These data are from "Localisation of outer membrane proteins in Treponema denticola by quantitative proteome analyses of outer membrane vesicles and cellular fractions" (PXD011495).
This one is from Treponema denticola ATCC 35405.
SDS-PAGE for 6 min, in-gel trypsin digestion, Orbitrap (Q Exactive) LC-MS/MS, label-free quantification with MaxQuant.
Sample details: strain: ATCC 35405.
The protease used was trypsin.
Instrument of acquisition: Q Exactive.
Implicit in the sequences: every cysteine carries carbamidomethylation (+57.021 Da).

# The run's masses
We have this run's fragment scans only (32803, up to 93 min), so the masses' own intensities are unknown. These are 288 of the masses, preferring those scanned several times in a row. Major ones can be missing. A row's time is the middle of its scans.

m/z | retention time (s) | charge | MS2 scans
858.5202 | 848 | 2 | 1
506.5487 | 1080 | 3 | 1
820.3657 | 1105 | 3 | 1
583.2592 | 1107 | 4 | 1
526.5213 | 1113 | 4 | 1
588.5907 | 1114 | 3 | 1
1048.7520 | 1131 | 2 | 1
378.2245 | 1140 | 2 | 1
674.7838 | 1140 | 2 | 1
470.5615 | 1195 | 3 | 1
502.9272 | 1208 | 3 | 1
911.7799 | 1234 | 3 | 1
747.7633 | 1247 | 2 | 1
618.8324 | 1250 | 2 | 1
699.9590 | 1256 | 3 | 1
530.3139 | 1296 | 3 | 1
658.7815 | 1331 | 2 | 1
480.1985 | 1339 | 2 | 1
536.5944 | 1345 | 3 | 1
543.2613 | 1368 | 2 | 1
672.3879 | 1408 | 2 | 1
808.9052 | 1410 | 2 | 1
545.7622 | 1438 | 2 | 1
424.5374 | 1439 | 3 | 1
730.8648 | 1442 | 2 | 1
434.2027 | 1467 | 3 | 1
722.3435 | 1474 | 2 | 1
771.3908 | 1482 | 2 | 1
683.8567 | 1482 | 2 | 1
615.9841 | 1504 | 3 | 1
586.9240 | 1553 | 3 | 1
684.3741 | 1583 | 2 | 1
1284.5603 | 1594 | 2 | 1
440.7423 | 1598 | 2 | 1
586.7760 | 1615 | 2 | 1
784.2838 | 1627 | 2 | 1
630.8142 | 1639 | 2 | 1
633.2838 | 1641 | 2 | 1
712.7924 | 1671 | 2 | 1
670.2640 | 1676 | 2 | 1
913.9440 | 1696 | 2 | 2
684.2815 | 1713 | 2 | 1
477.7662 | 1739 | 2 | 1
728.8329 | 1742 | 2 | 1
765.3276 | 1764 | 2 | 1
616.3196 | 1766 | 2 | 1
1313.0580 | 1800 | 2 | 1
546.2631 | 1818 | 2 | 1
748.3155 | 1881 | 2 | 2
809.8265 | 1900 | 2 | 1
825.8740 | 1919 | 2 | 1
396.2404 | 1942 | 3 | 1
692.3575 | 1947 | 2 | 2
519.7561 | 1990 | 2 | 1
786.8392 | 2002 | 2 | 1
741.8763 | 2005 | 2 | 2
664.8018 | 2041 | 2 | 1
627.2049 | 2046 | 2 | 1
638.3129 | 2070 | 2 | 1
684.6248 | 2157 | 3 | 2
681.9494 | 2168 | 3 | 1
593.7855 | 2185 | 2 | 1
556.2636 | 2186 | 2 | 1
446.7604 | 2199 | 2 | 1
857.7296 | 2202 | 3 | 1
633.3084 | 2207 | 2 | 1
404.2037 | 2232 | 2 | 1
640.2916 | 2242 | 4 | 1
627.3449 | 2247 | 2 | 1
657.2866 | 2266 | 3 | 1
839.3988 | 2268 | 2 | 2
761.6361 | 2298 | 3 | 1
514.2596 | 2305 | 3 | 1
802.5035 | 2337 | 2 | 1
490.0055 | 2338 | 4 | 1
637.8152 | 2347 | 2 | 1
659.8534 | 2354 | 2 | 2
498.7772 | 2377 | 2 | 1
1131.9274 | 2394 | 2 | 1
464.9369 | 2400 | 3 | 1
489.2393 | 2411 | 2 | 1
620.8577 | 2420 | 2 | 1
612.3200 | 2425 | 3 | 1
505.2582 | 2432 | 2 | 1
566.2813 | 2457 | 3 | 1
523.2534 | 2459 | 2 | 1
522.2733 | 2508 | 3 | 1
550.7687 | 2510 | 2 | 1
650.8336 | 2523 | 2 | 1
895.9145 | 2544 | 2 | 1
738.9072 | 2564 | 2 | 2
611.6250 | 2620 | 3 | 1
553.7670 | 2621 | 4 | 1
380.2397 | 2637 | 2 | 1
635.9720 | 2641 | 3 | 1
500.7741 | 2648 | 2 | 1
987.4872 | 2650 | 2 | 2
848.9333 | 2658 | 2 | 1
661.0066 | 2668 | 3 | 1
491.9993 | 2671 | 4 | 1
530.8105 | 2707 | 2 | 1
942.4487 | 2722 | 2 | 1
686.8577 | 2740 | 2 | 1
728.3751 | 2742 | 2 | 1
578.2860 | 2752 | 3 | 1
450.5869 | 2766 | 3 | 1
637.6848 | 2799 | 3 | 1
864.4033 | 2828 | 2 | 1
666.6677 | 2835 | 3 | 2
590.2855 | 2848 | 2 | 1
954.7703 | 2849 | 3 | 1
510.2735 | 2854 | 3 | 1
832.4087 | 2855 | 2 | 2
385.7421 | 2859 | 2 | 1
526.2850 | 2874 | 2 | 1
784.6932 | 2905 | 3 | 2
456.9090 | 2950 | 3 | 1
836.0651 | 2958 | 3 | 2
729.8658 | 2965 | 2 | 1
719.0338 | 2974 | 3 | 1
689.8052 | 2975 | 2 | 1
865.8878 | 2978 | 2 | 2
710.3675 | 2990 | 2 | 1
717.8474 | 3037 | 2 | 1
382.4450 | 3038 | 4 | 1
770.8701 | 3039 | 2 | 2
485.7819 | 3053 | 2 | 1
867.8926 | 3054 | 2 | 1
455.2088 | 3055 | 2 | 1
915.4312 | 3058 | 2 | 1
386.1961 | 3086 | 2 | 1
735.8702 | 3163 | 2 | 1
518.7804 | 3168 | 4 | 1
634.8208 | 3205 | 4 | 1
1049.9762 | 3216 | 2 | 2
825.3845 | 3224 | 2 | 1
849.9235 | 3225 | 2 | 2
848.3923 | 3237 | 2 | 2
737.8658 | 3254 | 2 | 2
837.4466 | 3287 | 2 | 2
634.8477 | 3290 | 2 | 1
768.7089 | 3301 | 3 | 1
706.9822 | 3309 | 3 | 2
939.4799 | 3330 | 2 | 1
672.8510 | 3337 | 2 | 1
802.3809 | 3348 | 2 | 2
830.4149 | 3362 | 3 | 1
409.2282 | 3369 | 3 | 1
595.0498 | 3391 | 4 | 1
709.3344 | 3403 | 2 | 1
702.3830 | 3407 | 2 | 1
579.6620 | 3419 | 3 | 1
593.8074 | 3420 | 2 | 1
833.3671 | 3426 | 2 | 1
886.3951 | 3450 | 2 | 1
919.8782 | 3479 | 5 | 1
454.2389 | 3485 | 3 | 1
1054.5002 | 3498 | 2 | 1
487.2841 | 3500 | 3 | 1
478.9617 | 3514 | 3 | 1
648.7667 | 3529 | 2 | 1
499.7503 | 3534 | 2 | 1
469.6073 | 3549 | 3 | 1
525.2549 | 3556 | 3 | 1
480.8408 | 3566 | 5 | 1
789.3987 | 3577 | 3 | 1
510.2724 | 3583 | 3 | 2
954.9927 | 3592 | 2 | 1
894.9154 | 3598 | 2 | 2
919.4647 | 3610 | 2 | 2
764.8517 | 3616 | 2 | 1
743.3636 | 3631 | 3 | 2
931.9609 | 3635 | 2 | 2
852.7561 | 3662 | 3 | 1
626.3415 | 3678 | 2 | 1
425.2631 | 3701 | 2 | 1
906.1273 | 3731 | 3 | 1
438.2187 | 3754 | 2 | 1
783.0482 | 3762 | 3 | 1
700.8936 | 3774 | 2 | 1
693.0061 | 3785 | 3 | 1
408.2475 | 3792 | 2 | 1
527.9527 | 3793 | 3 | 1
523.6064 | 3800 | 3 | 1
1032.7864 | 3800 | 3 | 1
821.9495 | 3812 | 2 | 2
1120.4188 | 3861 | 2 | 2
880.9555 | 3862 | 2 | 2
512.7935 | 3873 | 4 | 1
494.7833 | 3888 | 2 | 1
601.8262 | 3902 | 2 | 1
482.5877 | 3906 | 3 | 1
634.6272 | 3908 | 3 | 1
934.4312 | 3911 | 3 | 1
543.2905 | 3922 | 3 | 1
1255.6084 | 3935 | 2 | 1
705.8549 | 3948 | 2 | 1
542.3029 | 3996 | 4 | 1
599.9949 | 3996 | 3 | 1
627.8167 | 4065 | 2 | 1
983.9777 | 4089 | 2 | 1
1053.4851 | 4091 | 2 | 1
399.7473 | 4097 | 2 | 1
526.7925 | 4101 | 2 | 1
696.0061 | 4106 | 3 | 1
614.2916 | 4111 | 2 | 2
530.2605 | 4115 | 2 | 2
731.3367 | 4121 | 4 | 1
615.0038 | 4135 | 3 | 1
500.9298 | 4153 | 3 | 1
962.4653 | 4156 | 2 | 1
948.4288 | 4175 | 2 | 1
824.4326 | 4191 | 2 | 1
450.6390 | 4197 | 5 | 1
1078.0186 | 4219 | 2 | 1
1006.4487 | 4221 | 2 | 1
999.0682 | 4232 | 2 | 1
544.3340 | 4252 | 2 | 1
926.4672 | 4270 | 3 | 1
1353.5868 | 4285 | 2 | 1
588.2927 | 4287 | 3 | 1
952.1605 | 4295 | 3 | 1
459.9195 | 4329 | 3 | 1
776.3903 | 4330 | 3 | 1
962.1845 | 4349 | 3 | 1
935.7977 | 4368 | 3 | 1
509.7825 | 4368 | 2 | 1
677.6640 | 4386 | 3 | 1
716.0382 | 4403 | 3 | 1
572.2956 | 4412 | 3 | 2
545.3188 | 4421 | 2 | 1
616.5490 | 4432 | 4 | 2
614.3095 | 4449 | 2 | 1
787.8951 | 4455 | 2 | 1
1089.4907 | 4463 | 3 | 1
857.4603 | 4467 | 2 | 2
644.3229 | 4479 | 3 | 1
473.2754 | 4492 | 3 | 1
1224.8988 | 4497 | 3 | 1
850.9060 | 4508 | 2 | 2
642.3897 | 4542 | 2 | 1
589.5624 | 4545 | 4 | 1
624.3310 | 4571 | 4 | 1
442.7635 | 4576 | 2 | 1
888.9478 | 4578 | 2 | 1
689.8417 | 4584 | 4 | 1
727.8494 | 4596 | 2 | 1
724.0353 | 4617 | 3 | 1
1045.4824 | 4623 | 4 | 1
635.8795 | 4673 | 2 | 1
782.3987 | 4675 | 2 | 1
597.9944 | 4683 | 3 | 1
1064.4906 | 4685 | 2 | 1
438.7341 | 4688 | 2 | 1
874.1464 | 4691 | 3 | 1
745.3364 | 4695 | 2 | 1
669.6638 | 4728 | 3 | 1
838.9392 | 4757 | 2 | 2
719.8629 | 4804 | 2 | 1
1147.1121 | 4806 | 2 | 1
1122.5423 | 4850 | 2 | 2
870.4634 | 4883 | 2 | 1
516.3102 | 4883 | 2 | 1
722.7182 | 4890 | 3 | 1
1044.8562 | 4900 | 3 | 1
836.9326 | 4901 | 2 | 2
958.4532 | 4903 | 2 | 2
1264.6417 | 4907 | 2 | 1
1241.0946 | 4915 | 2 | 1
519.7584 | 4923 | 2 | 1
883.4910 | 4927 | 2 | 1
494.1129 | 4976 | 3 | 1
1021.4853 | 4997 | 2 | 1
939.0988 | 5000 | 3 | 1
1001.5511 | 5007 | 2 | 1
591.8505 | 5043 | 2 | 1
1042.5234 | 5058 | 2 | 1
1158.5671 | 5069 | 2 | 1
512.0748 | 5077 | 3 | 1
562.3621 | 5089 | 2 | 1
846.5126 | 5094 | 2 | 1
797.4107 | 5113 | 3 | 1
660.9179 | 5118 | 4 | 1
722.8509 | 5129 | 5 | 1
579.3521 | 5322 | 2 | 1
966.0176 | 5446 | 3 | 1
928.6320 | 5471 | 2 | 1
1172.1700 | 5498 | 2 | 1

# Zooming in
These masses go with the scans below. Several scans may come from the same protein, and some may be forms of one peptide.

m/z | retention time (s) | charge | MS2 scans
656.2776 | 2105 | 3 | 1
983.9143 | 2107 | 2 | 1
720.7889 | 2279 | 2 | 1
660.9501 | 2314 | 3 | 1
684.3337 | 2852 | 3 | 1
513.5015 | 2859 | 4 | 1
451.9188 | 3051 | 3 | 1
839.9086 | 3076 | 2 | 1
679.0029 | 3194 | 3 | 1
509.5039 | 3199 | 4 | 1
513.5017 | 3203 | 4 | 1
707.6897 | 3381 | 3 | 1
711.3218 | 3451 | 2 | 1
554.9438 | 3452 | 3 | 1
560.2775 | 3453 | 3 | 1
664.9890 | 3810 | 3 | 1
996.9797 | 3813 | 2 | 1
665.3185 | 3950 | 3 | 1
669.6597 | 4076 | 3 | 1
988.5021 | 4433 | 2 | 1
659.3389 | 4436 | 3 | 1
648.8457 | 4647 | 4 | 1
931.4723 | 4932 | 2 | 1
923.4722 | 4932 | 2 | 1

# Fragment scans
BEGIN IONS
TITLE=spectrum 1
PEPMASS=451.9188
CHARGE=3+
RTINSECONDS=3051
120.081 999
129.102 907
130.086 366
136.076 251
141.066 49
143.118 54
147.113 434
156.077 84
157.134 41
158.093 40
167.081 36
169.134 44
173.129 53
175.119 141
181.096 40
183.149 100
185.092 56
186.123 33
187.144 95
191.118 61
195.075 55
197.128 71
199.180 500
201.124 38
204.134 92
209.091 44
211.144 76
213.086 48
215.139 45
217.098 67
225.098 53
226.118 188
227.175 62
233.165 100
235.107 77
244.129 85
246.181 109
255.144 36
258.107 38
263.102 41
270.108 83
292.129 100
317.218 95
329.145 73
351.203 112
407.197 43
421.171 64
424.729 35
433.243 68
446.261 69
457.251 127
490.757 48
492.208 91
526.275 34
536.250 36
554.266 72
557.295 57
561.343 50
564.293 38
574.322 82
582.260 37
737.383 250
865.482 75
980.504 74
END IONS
What each peak is: 147.113 y1, 246.181 y2, 317.218 y3, 446.261 y4, 574.322 y5, 737.383 y6, 865.482 y7, 433.243 y7^2, 980.504 y8, 490.757 y8^2, 564.293 y9^2, 227.175 b2, 129.102 y1-H2O, 130.086 y1-NH3, 557.295 y5-NH3, 424.729 y7-NH3^2, 199.180 a2, 235.107 int(FD-CO), 244.129 int(DK), 258.107 int(QE), 263.102 int(FD), 292.129 int(YQ), 329.145 int(QEA), 421.171 int(YQE), 492.208 int(YQEA), 120.081 Imm-F, 136.076 Imm-Y
Assignment: IIFDKYQEAVK [firm, 99%]

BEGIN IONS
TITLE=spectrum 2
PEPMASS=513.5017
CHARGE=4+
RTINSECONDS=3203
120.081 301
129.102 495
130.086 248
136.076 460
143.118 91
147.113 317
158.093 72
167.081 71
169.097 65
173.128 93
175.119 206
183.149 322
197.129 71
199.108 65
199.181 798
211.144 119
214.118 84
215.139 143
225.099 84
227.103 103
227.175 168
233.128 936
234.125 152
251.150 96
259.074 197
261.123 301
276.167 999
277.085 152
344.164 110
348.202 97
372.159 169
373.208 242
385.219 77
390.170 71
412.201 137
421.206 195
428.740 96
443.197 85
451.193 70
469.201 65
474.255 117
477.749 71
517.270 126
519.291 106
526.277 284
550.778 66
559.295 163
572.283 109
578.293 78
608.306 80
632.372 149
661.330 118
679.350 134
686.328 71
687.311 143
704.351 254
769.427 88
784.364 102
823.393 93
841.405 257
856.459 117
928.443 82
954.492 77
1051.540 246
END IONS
What each peak is: 175.119 y1, 276.167 y2, 519.291 y4, 632.372 y5, 769.427 y6, 385.219 y6^2, 856.459 y7, 428.740 y7^2, 559.295 y9^2, 277.085 b2, 390.170 b3, 158.093 y1-NH3, 550.778 y9-NH3^2, 679.350 y12-NH3^2, 259.074 b2-H2O, 372.159 b3-H2O, 443.197 b4-H2O, 120.081 Imm-F
Assignment: EM[Oxidation]IATDSAVNFSHIKDTR [firm, 99%]

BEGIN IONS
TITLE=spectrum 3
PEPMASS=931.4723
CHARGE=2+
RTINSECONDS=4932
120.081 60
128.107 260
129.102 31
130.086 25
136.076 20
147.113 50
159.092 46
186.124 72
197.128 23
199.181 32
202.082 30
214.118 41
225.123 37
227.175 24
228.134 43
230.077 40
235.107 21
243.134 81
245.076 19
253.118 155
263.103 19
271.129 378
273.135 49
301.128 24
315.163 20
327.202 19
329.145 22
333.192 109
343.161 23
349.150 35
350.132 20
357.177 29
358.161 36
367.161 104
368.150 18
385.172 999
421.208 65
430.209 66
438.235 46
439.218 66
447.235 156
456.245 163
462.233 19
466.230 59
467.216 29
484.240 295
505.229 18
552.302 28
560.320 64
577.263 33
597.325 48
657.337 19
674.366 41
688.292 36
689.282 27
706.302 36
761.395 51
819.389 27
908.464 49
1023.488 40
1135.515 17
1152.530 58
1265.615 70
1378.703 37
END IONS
What each peak is: 147.113 y1, 333.192 y2, 447.235 y3, 560.320 y4, 674.366 y5, 761.395 y6, 908.464 y7, 1023.488 y8, 1152.530 y9, 1265.615 y10, 1378.703 y11, 271.129 b2, 385.172 b3, 484.240 b4, 597.325 b5, 129.102 y1-H2O, 130.086 y1-NH3, 430.209 y3-NH3, 657.337 y5-NH3, 1135.515 y9-NH3, 253.118 b2-H2O, 367.161 b3-H2O, 466.230 b4-H2O, 467.216 b4-NH3, 128.107 a1, 243.134 a2, 357.177 a3, 456.245 a4, 186.124 int(NV-CO), 199.181 int(II-CO), 202.082 int(SN), 214.118 int(NV), 227.175 int(II), 228.134 int(NL), 230.077 int(DN), 235.107 int(FS), 245.076 int(ED), 263.103 int(DF), 273.135 int(NW-CO), 301.128 int(NW), 327.202 int(NVI), 329.145 int(DNV), 349.150 int(FSN), 350.132 int(DFS), 358.161 int(IED), 462.233 int(FSNL), 505.229 int(IEDF), 120.081 Imm-F, 159.092 Imm-W
Assignment: [Acetyl]-LDNVIIEDFSNLNWK [fair, 75%]

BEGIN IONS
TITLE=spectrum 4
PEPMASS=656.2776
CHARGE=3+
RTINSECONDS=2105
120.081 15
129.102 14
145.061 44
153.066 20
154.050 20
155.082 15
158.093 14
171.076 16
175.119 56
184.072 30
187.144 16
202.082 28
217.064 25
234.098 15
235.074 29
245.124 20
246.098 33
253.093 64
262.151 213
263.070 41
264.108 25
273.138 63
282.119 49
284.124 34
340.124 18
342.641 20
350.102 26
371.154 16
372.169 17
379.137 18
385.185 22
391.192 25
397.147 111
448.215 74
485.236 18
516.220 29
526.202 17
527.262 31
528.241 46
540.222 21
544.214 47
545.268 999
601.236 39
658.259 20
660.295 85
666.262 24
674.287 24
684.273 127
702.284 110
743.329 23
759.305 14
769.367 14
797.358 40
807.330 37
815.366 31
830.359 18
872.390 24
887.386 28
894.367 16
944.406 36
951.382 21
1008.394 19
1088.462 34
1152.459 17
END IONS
What each peak is: 175.119 y1, 262.151 y2, 391.192 y3, 448.215 y4, 545.268 y5, 273.138 y5^2, 660.295 y6, 807.330 y7, 894.367 y8, 951.382 y9, 1152.459 y12, 145.061 b2, 282.119 b3, 397.147 b4, 544.214 b5, 601.236 b6, 702.284 b7, 815.366 b8, 872.390 b9, 158.093 y1-NH3, 245.124 y2-NH3, 527.262 y5-H2O, 528.241 y5-NH3, 743.329 y7-CH4SO, 830.359 y8-CH4SO, 887.386 y9-CH4SO, 944.406 y10-CH4SO, 1088.462 y12-CH4SO, 264.108 b3-H2O, 379.137 b4-H2O, 526.202 b5-H2O, 684.273 b7-H2O, 342.641 b7-H2O^2, 797.358 b8-H2O, 516.220 a5, 674.287 a7, 155.082 int(PG), 184.072 int(GSG-H2O), 202.082 int(GSG), 217.064 int(SM[Oxidation]-H2O), 235.074 int(SM[Oxidation]), 253.093 int(HD), 263.070 int(M[Oxidation]D), 284.124 int(PGE), 340.124 int(SHD), 350.102 int(SM[Oxidation]D), 371.154 int(PGES), 120.081 Imm-F
Assignment: GSHDFGTIGSGGSM[Oxidation]DPGESR [firm, 99%]

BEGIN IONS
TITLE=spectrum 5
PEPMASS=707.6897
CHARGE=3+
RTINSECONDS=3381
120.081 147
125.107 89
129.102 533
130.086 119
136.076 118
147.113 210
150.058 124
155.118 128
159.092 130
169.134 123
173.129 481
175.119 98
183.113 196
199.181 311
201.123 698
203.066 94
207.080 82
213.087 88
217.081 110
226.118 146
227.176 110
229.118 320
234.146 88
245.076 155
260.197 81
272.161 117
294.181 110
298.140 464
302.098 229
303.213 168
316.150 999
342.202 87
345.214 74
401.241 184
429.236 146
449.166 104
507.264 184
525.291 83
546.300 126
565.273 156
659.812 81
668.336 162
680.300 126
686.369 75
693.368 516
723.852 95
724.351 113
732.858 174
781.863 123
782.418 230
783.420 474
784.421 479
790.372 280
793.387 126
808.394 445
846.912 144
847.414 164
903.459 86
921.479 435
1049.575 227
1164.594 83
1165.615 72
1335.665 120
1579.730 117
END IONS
What each peak is: 147.113 y1, 303.213 y2, 546.300 y4, 693.368 y5, 808.394 y6, 921.479 y7, 1049.575 y8, 525.291 y8^2, 1164.594 y9, 1335.665 y11, 668.336 y11^2, 732.858 y12^2, 1579.730 y13, 790.372 y13^2, 846.912 y14^2, 903.459 y15^2, 201.123 b2, 316.150 b3, 429.236 b4, 129.102 y1-H2O, 130.086 y1-NH3, 723.852 y12-H2O^2, 724.351 y12-NH3^2, 781.863 y13-NH3^2, 183.113 b2-H2O, 298.140 b3-H2O, 173.129 a2, 401.241 a4, 199.181 int(LI-CO), 203.066 int(SD), 217.081 int(DE-CO), 227.176 int(LI), 229.118 int(DL), 245.076 int(DE), 302.098 int(DEG), 342.202 int(DLI), 120.081 Imm-F, 847.414 y14^2 isotope
Assignment: LSDLIDEGNDKLDFNERK [firm, 99%]

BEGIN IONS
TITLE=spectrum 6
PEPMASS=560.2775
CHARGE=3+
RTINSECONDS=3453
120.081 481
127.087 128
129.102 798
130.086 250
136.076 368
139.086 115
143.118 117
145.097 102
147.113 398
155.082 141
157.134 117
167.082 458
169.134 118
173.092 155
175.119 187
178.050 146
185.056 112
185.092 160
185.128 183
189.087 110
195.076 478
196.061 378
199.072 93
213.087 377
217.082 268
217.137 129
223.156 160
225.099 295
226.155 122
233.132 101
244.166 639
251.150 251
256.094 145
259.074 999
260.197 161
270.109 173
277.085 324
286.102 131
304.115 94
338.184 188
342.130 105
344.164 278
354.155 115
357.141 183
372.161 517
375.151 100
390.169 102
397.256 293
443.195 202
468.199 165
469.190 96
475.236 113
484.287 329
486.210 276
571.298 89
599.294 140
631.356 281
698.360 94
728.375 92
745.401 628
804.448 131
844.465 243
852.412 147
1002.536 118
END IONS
Compared with scan 2, this peptide measures about 372.17 Da lighter. The peaks in common include that scan's b2 and b3. Moved by the same mass: scan 2's y5 to 260.197 (y2 here), y6 to 397.256 (y3 here), y7 to 484.287 (y4 here).
What each peak is: 147.113 y1, 260.197 y2, 397.256 y3, 484.287 y4, 631.356 y5, 745.401 y6, 844.465 y7, 1002.536 y9, 277.085 b2, 390.169 b3, 129.102 y1-H2O, 130.086 y1-NH3, 728.375 y6-NH3, 213.087 b2-CH4SO, 259.074 b2-H2O, 372.161 b3-H2O, 443.195 b4-H2O, 286.102 int(TDS-H2O), 304.115 int(TDS), 338.184 int(SHI), 375.151 int(ATDS), 486.210 int(NFSH), 120.081 Imm-F
Assignment: EM[Oxidation]IATDSAVNFSHIK [firm, 99%]

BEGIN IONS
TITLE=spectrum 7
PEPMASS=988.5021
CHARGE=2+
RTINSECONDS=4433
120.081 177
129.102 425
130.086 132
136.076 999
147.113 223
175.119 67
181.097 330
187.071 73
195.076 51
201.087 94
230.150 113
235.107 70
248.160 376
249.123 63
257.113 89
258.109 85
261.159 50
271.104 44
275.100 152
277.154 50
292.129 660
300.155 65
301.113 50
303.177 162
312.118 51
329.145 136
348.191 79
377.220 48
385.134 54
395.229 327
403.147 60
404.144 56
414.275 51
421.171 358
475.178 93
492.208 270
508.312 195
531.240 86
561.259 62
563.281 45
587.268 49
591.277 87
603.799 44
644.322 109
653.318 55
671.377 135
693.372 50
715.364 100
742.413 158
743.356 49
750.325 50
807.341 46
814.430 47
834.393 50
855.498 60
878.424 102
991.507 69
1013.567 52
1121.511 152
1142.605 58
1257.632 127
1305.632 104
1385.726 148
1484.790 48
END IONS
What each peak is: 147.113 y1, 248.160 y2, 395.229 y3, 508.312 y4, 671.377 y5, 742.413 y6, 855.498 y7, 1013.567 y9, 1142.605 y10, 1257.632 y11, 1385.726 y12, 693.372 y12^2, 1484.790 y13, 292.129 b2, 421.171 b3, 492.208 b4, 591.277 b5, 834.393 b7, 1121.511 b10, 561.259 b10^2, 1305.632 b12, 653.318 b12^2, 129.102 y1-H2O, 130.086 y1-NH3, 230.150 y2-H2O, 377.220 y3-H2O, 275.100 b2-NH3, 404.144 b3-NH3, 475.178 b4-NH3, 563.281 a5, 201.087 int(EA), 235.107 int(AY), 249.123 int(FT), 258.109 int(QE), 261.159 int(LF), 277.154 int(YL), 300.155 int(EAV), 329.145 int(QEA), 348.191 int(IAY), 403.147 int(DESA), 120.081 Imm-F, 136.076 Imm-Y
Assignment: YQEAVKDESAIAYLFTK [firm, 99%]

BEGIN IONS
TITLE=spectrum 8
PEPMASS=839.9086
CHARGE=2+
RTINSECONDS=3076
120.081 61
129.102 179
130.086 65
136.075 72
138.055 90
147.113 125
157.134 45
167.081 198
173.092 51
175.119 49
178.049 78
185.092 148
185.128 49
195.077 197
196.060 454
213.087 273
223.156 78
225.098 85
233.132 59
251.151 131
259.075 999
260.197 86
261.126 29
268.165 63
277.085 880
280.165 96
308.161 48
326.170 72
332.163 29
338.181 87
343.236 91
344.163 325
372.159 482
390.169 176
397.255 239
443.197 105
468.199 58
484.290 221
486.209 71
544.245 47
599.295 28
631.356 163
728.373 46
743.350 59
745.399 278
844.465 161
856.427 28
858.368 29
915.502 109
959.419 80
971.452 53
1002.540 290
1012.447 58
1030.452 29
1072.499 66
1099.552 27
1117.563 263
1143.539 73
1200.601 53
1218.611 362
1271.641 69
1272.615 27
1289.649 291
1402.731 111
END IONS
The same neutral mass as scan 6, at another charge, but 6 min earlier. Recurring here: scan 6's y1, y2, y3, y4, y5, y6, y7 and y9.
What each peak is: 147.113 y1, 260.197 y2, 397.255 y3, 484.290 y4, 631.356 y5, 745.399 y6, 844.465 y7, 915.502 y8, 1002.540 y9, 1117.563 y10, 1218.611 y11, 1289.649 y12, 1402.731 y13, 277.085 b2, 390.169 b3, 129.102 y1-H2O, 130.086 y1-NH3, 728.373 y6-NH3, 1099.552 y10-H2O, 1200.601 y11-H2O, 1271.641 y12-H2O, 1272.615 y12-NH3, 213.087 b2-CH4SO, 259.075 b2-H2O, 326.170 b3-CH4SO, 372.159 b3-H2O, 443.197 b4-H2O, 544.245 b5-H2O, 1030.452 b10-H2O, 157.134 int(IA-CO), 173.092 int(AT), 185.128 int(IA), 223.156 int(HI-CO), 225.098 int(SH), 233.132 int(M[Oxidation]I-CO), 251.151 int(HI), 261.126 int(M[Oxidation]I), 332.163 int(M[Oxidation]IA), 338.181 int(SHI), 486.209 int(NFSH), 120.081 Imm-F
Assignment: EM[Oxidation]IATDSAVNFSHIK [firm, 99%]

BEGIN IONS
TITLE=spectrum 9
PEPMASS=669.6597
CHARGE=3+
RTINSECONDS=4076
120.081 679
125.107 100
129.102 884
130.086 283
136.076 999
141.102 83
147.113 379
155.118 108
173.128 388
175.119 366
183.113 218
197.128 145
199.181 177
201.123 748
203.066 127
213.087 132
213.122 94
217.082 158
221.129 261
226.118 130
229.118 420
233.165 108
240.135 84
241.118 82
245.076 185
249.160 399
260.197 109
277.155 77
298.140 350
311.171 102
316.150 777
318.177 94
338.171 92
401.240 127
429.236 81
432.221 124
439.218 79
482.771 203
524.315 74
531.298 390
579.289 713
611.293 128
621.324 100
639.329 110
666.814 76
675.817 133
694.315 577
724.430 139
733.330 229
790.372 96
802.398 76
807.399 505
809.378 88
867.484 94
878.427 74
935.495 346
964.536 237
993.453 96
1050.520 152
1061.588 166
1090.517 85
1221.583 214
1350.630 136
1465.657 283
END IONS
Against scan 5, the neutral mass is about 114.09 Da lighter. Recurring here: scan 5's b2, b3 and b4. Shifted by that mass: that scan's y4 to 432.221 (y3 here), y5 to 579.289 (y4 here), y6 to 694.315 (y5 here), y7 to 807.399 (y6 here), y8 to 935.495 (y7 here).
What each peak is: 175.119 y1, 318.177 y2, 432.221 y3, 579.289 y4, 694.315 y5, 807.399 y6, 935.495 y7, 1050.520 y8, 1221.583 y10, 611.293 y10^2, 1350.630 y11, 675.817 y11^2, 1465.657 y12, 733.330 y12^2, 201.123 b2, 316.150 b3, 429.236 b4, 790.372 y6-NH3, 666.814 y11-H2O^2, 183.113 b2-H2O, 298.140 b3-H2O, 639.329 b6-H2O, 173.128 a2, 401.240 a4, 203.066 int(SD), 217.082 int(DE-CO), 229.118 int(DL), 245.076 int(DE), 120.081 Imm-F
Assignment: LSDLIDEGNDKLDFNE[Methyl]R [good, 90%]

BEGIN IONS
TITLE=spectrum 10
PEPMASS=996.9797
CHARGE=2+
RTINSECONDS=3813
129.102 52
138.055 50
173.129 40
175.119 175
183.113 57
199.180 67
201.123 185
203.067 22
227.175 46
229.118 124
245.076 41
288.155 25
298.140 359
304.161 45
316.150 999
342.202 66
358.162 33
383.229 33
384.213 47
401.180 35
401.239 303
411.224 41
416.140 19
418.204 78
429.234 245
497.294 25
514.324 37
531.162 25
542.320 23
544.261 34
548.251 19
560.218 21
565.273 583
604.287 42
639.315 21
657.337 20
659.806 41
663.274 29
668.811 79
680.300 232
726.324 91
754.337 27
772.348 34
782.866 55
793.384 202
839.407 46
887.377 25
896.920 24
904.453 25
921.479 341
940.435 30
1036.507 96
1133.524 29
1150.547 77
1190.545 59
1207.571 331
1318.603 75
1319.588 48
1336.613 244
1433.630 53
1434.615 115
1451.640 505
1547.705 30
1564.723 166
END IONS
Against scan 9, this peptide measures about 14.01 Da lighter. The peaks in common include that scan's b2, b3, b4 and y1. Shifted by that mass: that scan's y2 to 304.161, y3 to 418.204, y4 to 565.273, y5 to 680.300, y6 to 793.384.
What each peak is: 175.119 y1, 304.161 y2, 418.204 y3, 565.273 y4, 680.300 y5, 793.384 y6, 921.479 y7, 1036.507 y8, 1150.547 y9, 1207.571 y10, 604.287 y10^2, 1336.613 y11, 668.811 y11^2, 1451.640 y12, 726.324 y12^2, 1564.723 y13, 782.866 y13^2, 839.407 y14^2, 896.920 y15^2, 940.435 y16^2, 201.123 b2, 316.150 b3, 429.234 b4, 542.320 b5, 401.180 y3-NH3, 548.251 y4-NH3, 663.274 y5-NH3, 904.453 y7-NH3, 1133.524 y9-NH3, 1190.545 y10-NH3, 1318.603 y11-H2O, 1319.588 y11-NH3, 659.806 y11-H2O^2, 1433.630 y12-H2O, 1434.615 y12-NH3, 1547.705 y13-NH3, 183.113 b2-H2O, 298.140 b3-H2O, 411.224 b4-H2O, 173.129 a2, 288.155 a3, 401.239 a4, 514.324 a5, 199.180 int(LI-CO), 203.067 int(SD), 227.175 int(LI), 229.118 int(DL), 245.076 int(DE), 342.202 int(DLI), 358.162 int(IDE), 416.140 int(DEGN)
Assignment: LSDLIDEGNDKLDFNER [firm, 99%]

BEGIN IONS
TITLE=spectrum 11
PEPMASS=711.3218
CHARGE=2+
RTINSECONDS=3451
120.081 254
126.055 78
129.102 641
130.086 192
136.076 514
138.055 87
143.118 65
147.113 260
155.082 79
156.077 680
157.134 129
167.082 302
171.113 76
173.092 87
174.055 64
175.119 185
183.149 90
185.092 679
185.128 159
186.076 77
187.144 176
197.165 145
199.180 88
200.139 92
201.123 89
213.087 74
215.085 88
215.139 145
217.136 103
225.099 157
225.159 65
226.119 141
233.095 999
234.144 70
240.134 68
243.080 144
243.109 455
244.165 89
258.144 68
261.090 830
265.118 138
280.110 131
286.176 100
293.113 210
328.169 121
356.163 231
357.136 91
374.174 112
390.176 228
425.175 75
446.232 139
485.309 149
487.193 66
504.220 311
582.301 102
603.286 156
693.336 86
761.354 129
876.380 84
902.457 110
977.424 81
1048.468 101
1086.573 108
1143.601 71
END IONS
What each peak is: 156.077 y1, 243.109 y2, 390.176 y3, 504.220 y4, 603.286 y5, 761.354 y7, 876.380 y8, 977.424 y9, 1048.468 y10, 261.090 b2, 374.174 b3, 225.099 y2-H2O, 487.193 y4-NH3, 243.080 b2-H2O, 356.163 b3-H2O, 233.095 a2, 143.118 int(AV-CO), 155.082 int(AT-H2O), 157.134 int(IA-CO), 171.113 int(AV), 173.092 int(AT), 185.128 int(IA), 240.134 int(SAV-H2O), 258.144 int(SAV), 286.176 int(IAT), 120.081 Imm-F
Assignment: EMIATDSAVNFSH [firm, 99%]

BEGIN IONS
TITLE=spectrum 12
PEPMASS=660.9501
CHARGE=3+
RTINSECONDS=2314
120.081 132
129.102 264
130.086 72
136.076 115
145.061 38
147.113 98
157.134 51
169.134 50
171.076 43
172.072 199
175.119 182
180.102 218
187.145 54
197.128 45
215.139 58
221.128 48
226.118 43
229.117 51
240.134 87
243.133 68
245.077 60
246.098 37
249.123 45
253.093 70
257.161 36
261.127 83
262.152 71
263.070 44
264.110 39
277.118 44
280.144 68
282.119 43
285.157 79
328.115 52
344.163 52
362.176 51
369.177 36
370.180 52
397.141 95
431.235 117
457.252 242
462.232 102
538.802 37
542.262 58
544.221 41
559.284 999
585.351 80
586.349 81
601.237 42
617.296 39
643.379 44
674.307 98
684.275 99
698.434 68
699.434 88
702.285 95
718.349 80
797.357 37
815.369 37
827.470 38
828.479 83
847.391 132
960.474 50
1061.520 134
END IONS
Against scan 4, this peptide measures about 14.02 Da heavier. The peaks in common include scan 4's b2, b3, b5, b6, b7, b8, y1 and y2. Moved by the same mass, divided by the ion's charge: that scan's y4 to 462.232, y5 to 559.284, y5^2 to 280.144, y6 to 674.307.
What each peak is: 175.119 y1, 262.152 y2, 462.232 y4, 559.284 y5, 280.144 y5^2, 674.307 y6, 145.061 b2, 282.119 b3, 544.221 b5, 601.237 b6, 702.285 b7, 815.369 b8, 542.262 y5-NH3, 264.110 b3-H2O, 684.275 b7-H2O, 797.357 b8-H2O, 120.081 Imm-F
Assignment: GSHDFGTIGSGGSM[Oxidation]DPGE[Methyl]SR [good, 85%]

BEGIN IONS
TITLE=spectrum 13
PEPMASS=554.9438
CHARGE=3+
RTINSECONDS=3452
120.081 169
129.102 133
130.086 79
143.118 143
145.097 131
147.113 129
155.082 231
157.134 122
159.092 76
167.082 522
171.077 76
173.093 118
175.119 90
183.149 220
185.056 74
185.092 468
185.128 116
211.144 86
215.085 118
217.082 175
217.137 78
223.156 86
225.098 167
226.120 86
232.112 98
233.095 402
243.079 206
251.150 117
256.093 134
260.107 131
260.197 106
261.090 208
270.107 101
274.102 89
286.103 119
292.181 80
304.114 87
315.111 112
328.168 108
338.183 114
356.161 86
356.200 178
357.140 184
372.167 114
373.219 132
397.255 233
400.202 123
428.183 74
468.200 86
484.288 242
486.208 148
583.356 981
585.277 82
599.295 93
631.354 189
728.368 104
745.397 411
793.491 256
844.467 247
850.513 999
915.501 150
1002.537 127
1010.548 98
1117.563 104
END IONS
Compared with scan 8, this peptide measures about 15.99 Da lighter. Shared peaks include that scan's y3, y4, y5, y6, y7, y8, y9 and y10. Shifted by that mass: that scan's b2 to 261.090.
What each peak is: 147.113 y1, 260.197 y2, 397.255 y3, 484.288 y4, 631.354 y5, 745.397 y6, 844.467 y7, 915.501 y8, 1002.537 y9, 1117.563 y10, 261.090 b2, 129.102 y1-H2O, 130.086 y1-NH3, 728.368 y6-NH3, 243.079 b2-H2O, 356.161 b3-H2O, 233.095 a2, 256.093 int(DSA-H2O), 274.102 int(DSA), 286.103 int(TDS-H2O), 304.114 int(TDS), 338.183 int(SHI), 372.167 int(FSH), 486.208 int(NFSH), 120.081 Imm-F
Assignment: EMIATDSAVNFSHIK [firm, 99%]
Apparently also in the isolation window: VCGPIPLPTR (2+, m/z 555.31): 175.119 y1, 260.107 b2, 373.219 y3, 583.356 y5, 793.491 y7, 850.513 y8, 1010.548 y9

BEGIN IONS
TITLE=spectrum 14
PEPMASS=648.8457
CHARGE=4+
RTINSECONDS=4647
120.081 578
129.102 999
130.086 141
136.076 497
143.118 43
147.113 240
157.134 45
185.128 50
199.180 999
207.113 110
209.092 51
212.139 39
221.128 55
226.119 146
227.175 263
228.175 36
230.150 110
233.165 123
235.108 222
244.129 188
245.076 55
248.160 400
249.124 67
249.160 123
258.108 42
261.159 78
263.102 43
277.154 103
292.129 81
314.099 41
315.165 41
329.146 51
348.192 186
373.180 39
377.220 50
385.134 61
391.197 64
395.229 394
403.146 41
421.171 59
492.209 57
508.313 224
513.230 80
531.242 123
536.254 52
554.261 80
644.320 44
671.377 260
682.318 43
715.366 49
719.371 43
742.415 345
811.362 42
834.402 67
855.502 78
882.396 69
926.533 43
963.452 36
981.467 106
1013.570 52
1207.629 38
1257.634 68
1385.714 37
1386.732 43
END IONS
Compared with scan 7, this peptide measures about 616.36 Da heavier. Shared peaks include that scan's y2, y3, y4, y5, y6, y7, y9 and y11. Shifted by that mass: scan 7's b5 to 1207.629 (b10 here).
What each peak is: 147.113 y1, 248.160 y2, 395.229 y3, 508.313 y4, 671.377 y5, 742.415 y6, 855.502 y7, 926.533 y8, 1013.570 y9, 1257.634 y11, 227.175 b2, 1207.629 b10, 129.102 y1-H2O, 130.086 y1-NH3, 230.150 y2-H2O, 377.220 y3-H2O, 199.180 a2, 157.134 int(AI-CO), 185.128 int(AI), 207.113 int(AY-CO), 221.128 int(FT-CO), 233.165 int(IF-CO), 235.108 int(AY), 244.129 int(DK), 245.076 int(DE), 249.124 int(FT), 249.160 int(YL-CO), 258.108 int(QE), 261.159 int(IF), 263.102 int(FD), 277.154 int(YL), 292.129 int(YQ), 329.146 int(QEA), 348.192 int(IAY), 391.197 int(FDK), 403.146 int(DESA), 421.171 int(YQE), 492.209 int(YQEA), 554.261 int(FDKY), 120.081 Imm-F, 136.076 Imm-Y
Assignment: IIFDKYQEAVKDESAIAYLFTK [firm, 99%]

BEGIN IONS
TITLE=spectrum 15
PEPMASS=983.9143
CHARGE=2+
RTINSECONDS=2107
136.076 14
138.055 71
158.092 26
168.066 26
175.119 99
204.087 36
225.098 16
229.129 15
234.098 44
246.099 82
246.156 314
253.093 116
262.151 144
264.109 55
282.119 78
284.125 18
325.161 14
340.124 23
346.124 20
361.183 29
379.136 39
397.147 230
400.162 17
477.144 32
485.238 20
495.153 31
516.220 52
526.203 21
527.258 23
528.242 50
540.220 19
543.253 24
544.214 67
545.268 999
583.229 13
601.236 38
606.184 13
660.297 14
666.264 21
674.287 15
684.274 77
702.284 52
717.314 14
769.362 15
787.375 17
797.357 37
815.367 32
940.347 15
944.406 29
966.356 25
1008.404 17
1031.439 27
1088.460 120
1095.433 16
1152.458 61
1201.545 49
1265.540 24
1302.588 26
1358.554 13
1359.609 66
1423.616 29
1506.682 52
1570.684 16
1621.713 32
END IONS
The same neutral mass as scan 4, in a different charge state and at about the same time. Recurring here: scan 4's b6, b7, b8, y1, y2, y5, y6 and y12.
What each peak is: 175.119 y1, 262.151 y2, 545.268 y5, 660.297 y6, 1008.404 y10, 1095.433 y11, 1152.458 y12, 1265.540 y13, 1423.616 y15, 1570.684 y16, 282.119 b3, 397.147 b4, 544.214 b5, 601.236 b6, 702.284 b7, 815.367 b8, 158.092 y1-NH3, 527.258 y5-H2O, 528.242 y5-NH3, 944.406 y10-CH4SO, 1031.439 y11-CH4SO, 1088.460 y12-CH4SO, 1201.545 y13-CH4SO, 1302.588 y14-CH4SO, 1359.609 y15-CH4SO, 1506.682 y16-CH4SO, 1621.713 y17-CH4SO, 264.109 b3-H2O, 379.136 b4-H2O, 526.203 b5-H2O, 583.229 b6-H2O, 684.274 b7-H2O, 797.357 b8-H2O, 1358.554 b15-CH4SO, 516.220 a5, 674.287 a7, 787.375 a8, 225.098 int(SH), 253.093 int(HD), 284.125 int(PGE), 340.124 int(SHD), 400.162 int(HDF)
Assignment: GSHDFGTIGSGGSM[Oxidation]DPGESR [firm, 99%]

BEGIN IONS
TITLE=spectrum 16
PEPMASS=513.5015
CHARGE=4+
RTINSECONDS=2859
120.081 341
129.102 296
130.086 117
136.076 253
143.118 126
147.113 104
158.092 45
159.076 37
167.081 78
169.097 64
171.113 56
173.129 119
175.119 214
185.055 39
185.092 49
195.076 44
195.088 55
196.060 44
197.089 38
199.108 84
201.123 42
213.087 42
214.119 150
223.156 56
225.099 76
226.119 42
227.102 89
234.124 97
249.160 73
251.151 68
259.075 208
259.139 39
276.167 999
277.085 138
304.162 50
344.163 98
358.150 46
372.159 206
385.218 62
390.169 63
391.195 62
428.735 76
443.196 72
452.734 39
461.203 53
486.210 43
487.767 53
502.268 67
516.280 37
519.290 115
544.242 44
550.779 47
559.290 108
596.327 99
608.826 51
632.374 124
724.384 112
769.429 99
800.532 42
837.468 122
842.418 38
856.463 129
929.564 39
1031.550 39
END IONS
The same precursor as scan 2, but 6 min earlier. Recurring here: that scan's y2, y4, y5, y6, y6^2, y7, y7^2 and y9^2.
What each peak is: 175.119 y1, 276.167 y2, 391.195 y3, 519.290 y4, 632.374 y5, 769.429 y6, 385.218 y6^2, 856.463 y7, 428.735 y7^2, 502.268 y8^2, 559.290 y9^2, 608.826 y10^2, 277.085 b2, 390.169 b3, 461.203 b4, 158.092 y1-NH3, 259.139 y2-NH3, 550.779 y9-NH3^2, 213.087 b2-CH4SO, 259.075 b2-H2O, 372.159 b3-H2O, 443.196 b4-H2O, 544.242 b5-H2O, 143.118 int(AV-CO), 159.076 int(SA), 171.113 int(AV), 214.119 int(VN), 223.156 int(HI-CO), 225.099 int(SH), 251.151 int(HI), 486.210 int(NFSH), 120.081 Imm-F
Assignment: EM[Oxidation]IATDSAVNFSHIKDTR [firm, 99%]

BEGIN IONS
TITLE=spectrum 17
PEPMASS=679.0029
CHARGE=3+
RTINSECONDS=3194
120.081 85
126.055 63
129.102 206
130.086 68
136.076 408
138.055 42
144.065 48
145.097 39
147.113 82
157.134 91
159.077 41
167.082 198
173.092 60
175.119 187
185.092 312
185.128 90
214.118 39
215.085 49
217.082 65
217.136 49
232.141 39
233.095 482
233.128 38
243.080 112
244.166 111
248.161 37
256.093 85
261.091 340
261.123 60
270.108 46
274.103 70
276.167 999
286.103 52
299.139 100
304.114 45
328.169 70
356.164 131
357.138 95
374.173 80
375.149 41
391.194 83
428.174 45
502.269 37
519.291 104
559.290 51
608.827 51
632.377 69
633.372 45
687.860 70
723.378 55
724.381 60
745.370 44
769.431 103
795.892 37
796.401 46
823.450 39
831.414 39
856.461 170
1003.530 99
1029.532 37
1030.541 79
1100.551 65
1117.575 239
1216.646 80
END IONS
Compared with scan 16, the neutral mass is about 15.99 Da lighter. Recurring here: scan 16's y3, y4, y5, y6, y7, y8^2, y9^2 and y10^2. Shifted by that mass: that scan's b2 to 261.091, b3 to 374.173.
What each peak is: 175.119 y1, 276.167 y2, 391.194 y3, 519.291 y4, 632.377 y5, 769.431 y6, 856.461 y7, 1003.530 y8, 502.269 y8^2, 1117.575 y9, 559.290 y9^2, 1216.646 y10, 608.827 y10^2, 687.860 y12^2, 745.370 y13^2, 795.892 y14^2, 831.414 y15^2, 261.091 b2, 374.173 b3, 1100.551 y9-NH3, 243.080 b2-H2O, 356.164 b3-H2O, 233.095 a2, 145.097 int(AT-CO), 157.134 int(IA-CO), 159.077 int(SA), 173.092 int(AT), 185.128 int(IA), 214.118 int(VN), 217.082 int(TD), 256.093 int(DSA-H2O), 274.103 int(DSA), 286.103 int(TDS-H2O), 304.114 int(TDS), 375.149 int(ATDS), 120.081 Imm-F
Assignment: EMIATDSAVNFSHIKDTR [firm, 99%]

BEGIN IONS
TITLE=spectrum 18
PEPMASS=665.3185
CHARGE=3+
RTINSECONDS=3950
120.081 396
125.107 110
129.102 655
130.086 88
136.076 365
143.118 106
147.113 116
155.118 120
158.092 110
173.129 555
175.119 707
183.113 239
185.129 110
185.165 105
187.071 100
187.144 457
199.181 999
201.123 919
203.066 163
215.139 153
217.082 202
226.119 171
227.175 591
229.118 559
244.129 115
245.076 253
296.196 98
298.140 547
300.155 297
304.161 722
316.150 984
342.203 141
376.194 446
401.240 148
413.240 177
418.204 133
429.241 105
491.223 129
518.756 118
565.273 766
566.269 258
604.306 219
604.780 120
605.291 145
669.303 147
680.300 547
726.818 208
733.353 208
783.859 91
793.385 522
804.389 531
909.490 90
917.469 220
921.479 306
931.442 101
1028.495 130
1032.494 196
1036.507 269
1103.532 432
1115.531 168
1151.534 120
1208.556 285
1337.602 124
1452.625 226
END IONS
Compared with scan 10, this peptide measures about 0.99 Da heavier. Recurring here: scan 10's y1, y2, y3, y4, y5, y6, y7 and y8. Moved by the same mass, divided by the ion's charge: that scan's y9 to 1151.534, y10 to 1208.556, y10^2 to 604.780, y11 to 1337.602, y11^2 to 669.303.
What each peak is: 175.119 y1, 304.161 y2, 418.204 y3, 565.273 y4, 680.300 y5, 793.385 y6, 921.479 y7, 1036.507 y8, 518.756 y8^2, 1151.534 y9, 1208.556 y10, 604.780 y10^2, 1337.602 y11, 669.303 y11^2, 1452.625 y12, 726.818 y12^2, 201.123 b2, 316.150 b3, 158.092 y1-NH3, 183.113 b2-H2O, 298.140 b3-H2O, 173.129 a2, 187.071 int(EG), 199.181 int(LI-CO), 203.066 int(SD), 217.082 int(DE-CO), 227.175 int(LI), 229.118 int(DL), 244.129 int(DK), 245.076 int(DE), 342.203 int(DLI), 120.081 Imm-F
Assignment: LSDLIDEGN[Deamidated]DKLDFNER [firm, 99%]

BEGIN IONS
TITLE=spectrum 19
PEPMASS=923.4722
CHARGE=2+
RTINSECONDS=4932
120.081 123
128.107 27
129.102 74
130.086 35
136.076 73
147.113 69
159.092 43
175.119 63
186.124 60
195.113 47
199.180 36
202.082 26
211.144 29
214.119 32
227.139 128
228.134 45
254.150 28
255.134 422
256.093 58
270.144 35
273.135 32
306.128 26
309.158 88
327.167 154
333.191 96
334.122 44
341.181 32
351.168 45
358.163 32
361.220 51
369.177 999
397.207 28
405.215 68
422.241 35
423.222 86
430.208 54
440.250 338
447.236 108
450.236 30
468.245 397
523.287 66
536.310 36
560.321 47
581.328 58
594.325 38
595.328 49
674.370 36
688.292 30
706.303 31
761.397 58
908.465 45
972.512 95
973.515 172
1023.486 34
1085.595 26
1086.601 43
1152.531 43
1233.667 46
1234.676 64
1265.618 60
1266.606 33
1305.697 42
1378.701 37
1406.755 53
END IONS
What each peak is: 147.113 y1, 333.191 y2, 447.236 y3, 560.321 y4, 674.370 y5, 761.397 y6, 908.465 y7, 1023.486 y8, 1152.531 y9, 1265.618 y10, 1378.701 y11, 255.134 b2, 369.177 b3, 468.245 b4, 581.328 b5, 129.102 y1-H2O, 130.086 y1-NH3, 430.208 y3-NH3, 351.168 b3-H2O, 450.236 b4-H2O, 227.139 a2, 341.181 a3, 440.250 a4, 186.124 int(NV-CO), 202.082 int(SN), 214.119 int(NV), 228.134 int(NL), 358.163 int(IED), 120.081 Imm-F, 159.092 Imm-W
Assignment: [Delta:H(2)C(2)]-LDNVIIEDFSNLNWK [good, 90%]

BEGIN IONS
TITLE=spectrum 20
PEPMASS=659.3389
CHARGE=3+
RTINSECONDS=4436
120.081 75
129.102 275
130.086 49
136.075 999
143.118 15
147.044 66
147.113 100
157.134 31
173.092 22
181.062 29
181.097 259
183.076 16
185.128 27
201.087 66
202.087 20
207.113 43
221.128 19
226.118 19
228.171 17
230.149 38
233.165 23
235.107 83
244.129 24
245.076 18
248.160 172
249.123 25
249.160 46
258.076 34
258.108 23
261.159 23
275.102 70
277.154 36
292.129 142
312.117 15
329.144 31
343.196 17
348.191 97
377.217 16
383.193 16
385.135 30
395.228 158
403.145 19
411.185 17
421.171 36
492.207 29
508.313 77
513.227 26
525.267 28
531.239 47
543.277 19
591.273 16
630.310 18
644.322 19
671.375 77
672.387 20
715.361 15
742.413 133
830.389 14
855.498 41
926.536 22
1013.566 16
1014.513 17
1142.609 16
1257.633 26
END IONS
The same neutral mass as scan 7, at another charge and at about the same time. Recurring here: that scan's y3, y4, y5, y6, y7, y9, y10 and y11.
What each peak is: 147.113 y1, 248.160 y2, 395.228 y3, 508.313 y4, 671.375 y5, 742.413 y6, 855.498 y7, 926.536 y8, 1013.566 y9, 1142.609 y10, 1257.633 y11, 292.129 b2, 421.171 b3, 492.207 b4, 591.273 b5, 129.102 y1-H2O, 130.086 y1-NH3, 230.149 y2-H2O, 377.217 y3-H2O, 275.102 b2-NH3, 157.134 int(AI-CO), 173.092 int(EA-CO), 183.076 int(EA-H2O), 185.128 int(AI), 201.087 int(EA), 207.113 int(AY-CO), 221.128 int(FT-CO), 228.171 int(VK), 233.165 int(LF-CO), 235.107 int(AY), 244.129 int(KD), 245.076 int(DE), 249.123 int(FT), 249.160 int(YL-CO), 258.108 int(QE), 261.159 int(LF), 277.154 int(YL), 329.144 int(QEA), 343.196 int(VKD), 348.191 int(IAY), 403.145 int(DESA), 525.267 int(YLFT), 120.081 Imm-F, 136.075 Imm-Y
Assignment: YQEAVKDESAIAYLFTK [firm, 99%]

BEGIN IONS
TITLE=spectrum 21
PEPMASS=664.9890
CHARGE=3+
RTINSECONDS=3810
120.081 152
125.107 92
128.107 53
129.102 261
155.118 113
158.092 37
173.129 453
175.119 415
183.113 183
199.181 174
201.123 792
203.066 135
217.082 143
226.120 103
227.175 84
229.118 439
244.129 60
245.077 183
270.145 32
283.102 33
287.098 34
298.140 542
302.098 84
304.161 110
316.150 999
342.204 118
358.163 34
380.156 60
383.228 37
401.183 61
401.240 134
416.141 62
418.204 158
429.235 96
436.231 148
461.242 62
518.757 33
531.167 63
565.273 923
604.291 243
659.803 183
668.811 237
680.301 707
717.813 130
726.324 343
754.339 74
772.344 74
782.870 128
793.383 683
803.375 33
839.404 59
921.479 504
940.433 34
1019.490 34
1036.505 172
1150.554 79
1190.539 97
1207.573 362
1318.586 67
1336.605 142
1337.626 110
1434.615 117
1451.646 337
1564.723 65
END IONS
The same neutral mass as scan 10, in a different charge state and at about the same time. The peaks in common include that scan's y11, y11^2, y12, y12^2, y13, y13^2, y14^2 and y16^2.
What each peak is: 175.119 y1, 304.161 y2, 418.204 y3, 565.273 y4, 680.301 y5, 793.383 y6, 921.479 y7, 461.242 y7^2, 1036.505 y8, 518.757 y8^2, 1150.554 y9, 1207.573 y10, 604.291 y10^2, 1336.605 y11, 668.811 y11^2, 1451.646 y12, 726.324 y12^2, 1564.723 y13, 782.870 y13^2, 839.404 y14^2, 940.433 y16^2, 201.123 b2, 316.150 b3, 429.235 b4, 158.092 y1-NH3, 1190.539 y10-NH3, 659.803 y11-H2O^2, 1434.615 y12-NH3, 717.813 y12-NH3^2, 183.113 b2-H2O, 298.140 b3-H2O, 173.129 a2, 401.240 a4, 199.181 int(LI-CO), 203.066 int(SD), 217.082 int(DE-CO), 227.175 int(LI), 229.118 int(DL), 244.129 int(DK), 245.077 int(DE), 287.098 int(GND), 302.098 int(DEG), 342.204 int(DLI), 358.163 int(IDE), 416.141 int(DEGN), 120.081 Imm-F
Assignment: LSDLIDEGNDKLDFNER [firm, 99%]

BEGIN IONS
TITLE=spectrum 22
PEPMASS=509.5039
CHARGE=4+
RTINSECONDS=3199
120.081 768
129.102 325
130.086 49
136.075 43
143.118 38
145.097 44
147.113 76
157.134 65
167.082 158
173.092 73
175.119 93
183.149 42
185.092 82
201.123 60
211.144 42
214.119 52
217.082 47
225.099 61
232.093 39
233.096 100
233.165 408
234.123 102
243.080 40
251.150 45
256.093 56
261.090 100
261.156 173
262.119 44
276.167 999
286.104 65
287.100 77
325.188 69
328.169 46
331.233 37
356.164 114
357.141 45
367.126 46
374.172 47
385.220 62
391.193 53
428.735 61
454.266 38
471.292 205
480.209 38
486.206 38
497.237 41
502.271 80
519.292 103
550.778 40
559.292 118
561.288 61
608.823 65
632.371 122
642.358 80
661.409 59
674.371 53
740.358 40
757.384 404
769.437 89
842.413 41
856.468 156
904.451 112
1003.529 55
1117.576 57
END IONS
Same neutral mass as scan 17, in a different charge state and at about the same time. Recurring here: that scan's y5, y6, y7, y8, y8^2, y9, y9^2 and y10^2.
What each peak is: 175.119 y1, 276.167 y2, 391.193 y3, 519.292 y4, 632.371 y5, 769.437 y6, 385.220 y6^2, 856.468 y7, 428.735 y7^2, 1003.529 y8, 502.271 y8^2, 1117.576 y9, 559.292 y9^2, 608.823 y10^2, 261.090 b2, 374.172 b3, 550.778 y9-NH3^2, 243.080 b2-H2O, 356.164 b3-H2O, 233.096 a2, 145.097 int(AT-CO), 173.092 int(AT), 214.119 int(VN), 217.082 int(TD), 225.099 int(SH), 234.123 int(NF-CO), 251.150 int(HI), 262.119 int(NF), 486.206 int(NFSH), 120.081 Imm-F
Assignment: EMIATDSAVNFSHIKDTR [firm, 99%]

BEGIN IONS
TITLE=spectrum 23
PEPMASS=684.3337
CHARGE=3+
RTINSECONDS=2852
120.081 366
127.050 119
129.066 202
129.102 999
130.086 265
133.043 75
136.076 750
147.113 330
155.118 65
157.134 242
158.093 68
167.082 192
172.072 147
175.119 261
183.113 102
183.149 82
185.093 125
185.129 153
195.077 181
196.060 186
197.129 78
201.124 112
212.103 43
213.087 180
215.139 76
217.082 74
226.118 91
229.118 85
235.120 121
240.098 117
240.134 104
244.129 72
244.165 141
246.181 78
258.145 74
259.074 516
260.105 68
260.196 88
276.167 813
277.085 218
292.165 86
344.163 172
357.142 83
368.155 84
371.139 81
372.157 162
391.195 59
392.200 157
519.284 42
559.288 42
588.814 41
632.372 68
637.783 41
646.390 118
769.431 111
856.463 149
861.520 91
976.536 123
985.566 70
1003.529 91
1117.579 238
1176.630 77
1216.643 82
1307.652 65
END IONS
Same neutral mass as scan 2, at another charge, but 6 min earlier. Shared peaks include that scan's b2, y1, y2, y4, y5, y6, y7 and y9^2.
What each peak is: 175.119 y1, 276.167 y2, 391.195 y3, 519.284 y4, 632.372 y5, 769.431 y6, 856.463 y7, 1003.529 y8, 1117.579 y9, 559.288 y9^2, 1216.643 y10, 277.085 b2, 158.093 y1-NH3, 213.087 b2-CH4SO, 259.074 b2-H2O, 372.157 b3-H2O, 240.134 int(SAV-H2O), 258.145 int(SAV), 120.081 Imm-F
Assignment: EM[Oxidation]IATDSAVNFSHIKDTR [firm, 99%]

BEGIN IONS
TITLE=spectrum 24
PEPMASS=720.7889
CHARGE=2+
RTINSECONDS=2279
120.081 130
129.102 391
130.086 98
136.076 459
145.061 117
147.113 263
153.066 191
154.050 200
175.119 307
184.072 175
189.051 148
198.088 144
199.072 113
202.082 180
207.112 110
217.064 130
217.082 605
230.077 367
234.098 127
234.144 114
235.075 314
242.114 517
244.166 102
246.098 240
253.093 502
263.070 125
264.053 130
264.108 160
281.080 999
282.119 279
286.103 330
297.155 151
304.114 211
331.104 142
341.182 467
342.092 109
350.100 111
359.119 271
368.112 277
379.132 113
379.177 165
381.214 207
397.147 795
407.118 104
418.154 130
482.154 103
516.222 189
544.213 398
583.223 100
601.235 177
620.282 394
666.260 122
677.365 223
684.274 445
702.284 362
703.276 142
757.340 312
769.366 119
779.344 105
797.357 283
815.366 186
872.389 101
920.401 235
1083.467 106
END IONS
Against scan 4, the neutral mass is about 526.25 Da lighter. Shared peaks include that scan's b2, b3, b4, b5, b6, b7, b8 and b9. Moved by the same mass: that scan's y7 to 281.080 (y2 here), y8 to 368.112 (y3 here).
What each peak is: 281.080 y2, 368.112 y3, 482.154 y5, 145.061 b2, 282.119 b3, 397.147 b4, 544.213 b5, 601.235 b6, 702.284 b7, 815.366 b8, 872.389 b9, 217.082 y2-CH4SO, 263.070 y2-H2O, 304.114 y3-CH4SO, 350.100 y3-H2O, 407.118 y4-H2O, 418.154 y5-CH4SO, 264.108 b3-H2O, 379.132 b4-H2O, 583.223 b6-H2O, 684.274 b7-H2O, 797.357 b8-H2O, 516.222 a5, 184.072 int(GSG-H2O), 202.082 int(GSG), 120.081 Imm-F
Assignment: GSHDFGTIGSGGSM[Oxidation]D [firm, 99%]

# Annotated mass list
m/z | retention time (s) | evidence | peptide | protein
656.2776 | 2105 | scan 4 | GSHDFGTIGSGGSM[Oxidation]DPGESR | Oligopeptide/dipeptide ABC transporter, peptide-binding protein (Q73N82)
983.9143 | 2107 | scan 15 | GSHDFGTIGSGGSM[Oxidation]DPGESR | Oligopeptide/dipeptide ABC transporter, peptide-binding protein (Q73N82)
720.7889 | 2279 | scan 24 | GSHDFGTIGSGGSM[Oxidation]D | Oligopeptide/dipeptide ABC transporter, peptide-binding protein (Q73N82)
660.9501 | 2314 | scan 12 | GSHDFGTIGSGGSM[Oxidation]DPGE[Methyl]SR | Oligopeptide/dipeptide ABC transporter, peptide-binding protein (Q73N82)
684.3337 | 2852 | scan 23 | EM[Oxidation]IATDSAVNFSHIKDTR | Oligopeptide/dipeptide ABC transporter, peptide-binding protein (Q73N82)
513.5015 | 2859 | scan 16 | EM[Oxidation]IATDSAVNFSHIKDTR | Oligopeptide/dipeptide ABC transporter, peptide-binding protein (Q73N82)
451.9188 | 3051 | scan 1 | IIFDKYQEAVK | Oligopeptide/dipeptide ABC transporter, peptide-binding protein (Q73N82)
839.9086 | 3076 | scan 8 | EM[Oxidation]IATDSAVNFSHIK | Oligopeptide/dipeptide ABC transporter, peptide-binding protein (Q73N82)
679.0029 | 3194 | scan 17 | EMIATDSAVNFSHIKDTR | Oligopeptide/dipeptide ABC transporter, peptide-binding protein (Q73N82)
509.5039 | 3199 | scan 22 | EMIATDSAVNFSHIKDTR | Oligopeptide/dipeptide ABC transporter, peptide-binding protein (Q73N82)
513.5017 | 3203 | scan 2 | EM[Oxidation]IATDSAVNFSHIKDTR | Oligopeptide/dipeptide ABC transporter, peptide-binding protein (Q73N82)
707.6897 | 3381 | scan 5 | LSDLIDEGNDKLDFNERK | Oligopeptide/dipeptide ABC transporter, peptide-binding protein (Q73N82)
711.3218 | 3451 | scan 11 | EMIATDSAVNFSH | Oligopeptide/dipeptide ABC transporter, peptide-binding protein (Q73N82)
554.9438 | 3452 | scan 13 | EMIATDSAVNFSHIK | Oligopeptide/dipeptide ABC transporter, peptide-binding protein (Q73N82)
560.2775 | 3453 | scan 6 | EM[Oxidation]IATDSAVNFSHIK | Oligopeptide/dipeptide ABC transporter, peptide-binding protein (Q73N82)
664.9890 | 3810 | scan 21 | LSDLIDEGNDKLDFNER | Oligopeptide/dipeptide ABC transporter, peptide-binding protein (Q73N82)
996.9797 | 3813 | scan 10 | LSDLIDEGNDKLDFNER | Oligopeptide/dipeptide ABC transporter, peptide-binding protein (Q73N82)
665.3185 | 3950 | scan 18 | LSDLIDEGN[Deamidated]DKLDFNER | Oligopeptide/dipeptide ABC transporter, peptide-binding protein (Q73N82)
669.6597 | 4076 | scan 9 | LSDLIDEGNDKLDFNE[Methyl]R | Oligopeptide/dipeptide ABC transporter, peptide-binding protein (Q73N82)
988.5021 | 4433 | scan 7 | YQEAVKDESAIAYLFTK | Oligopeptide/dipeptide ABC transporter, peptide-binding protein (Q73N82)
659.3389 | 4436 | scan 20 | YQEAVKDESAIAYLFTK | Oligopeptide/dipeptide ABC transporter, peptide-binding protein (Q73N82)
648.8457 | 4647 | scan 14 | IIFDKYQEAVKDESAIAYLFTK | Oligopeptide/dipeptide ABC transporter, peptide-binding protein (Q73N82)
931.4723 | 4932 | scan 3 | [Acetyl]-LDNVIIEDFSNLNWK (uncertain) | Oligopeptide/dipeptide ABC transporter, peptide-binding protein (Q73N82), if the peptide is right
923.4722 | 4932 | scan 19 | [Delta:H(2)C(2)]-LDNVIIEDFSNLNWK | Oligopeptide/dipeptide ABC transporter, peptide-binding protein (Q73N82)

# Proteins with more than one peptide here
- Scans 1, 2, 4, 5, 6, 7, 8, 9, 10, 11, 12, 13, 14, 15, 16, 17, 18, 19, 20, 21, 22, 23 and 24: 11 peptides of Oligopeptide/dipeptide ABC transporter, peptide-binding protein (TDE_1273, Q73N82). These scans cover residues 423-500 and 510-524 of its 531 residues. Scan 3 may belong here too.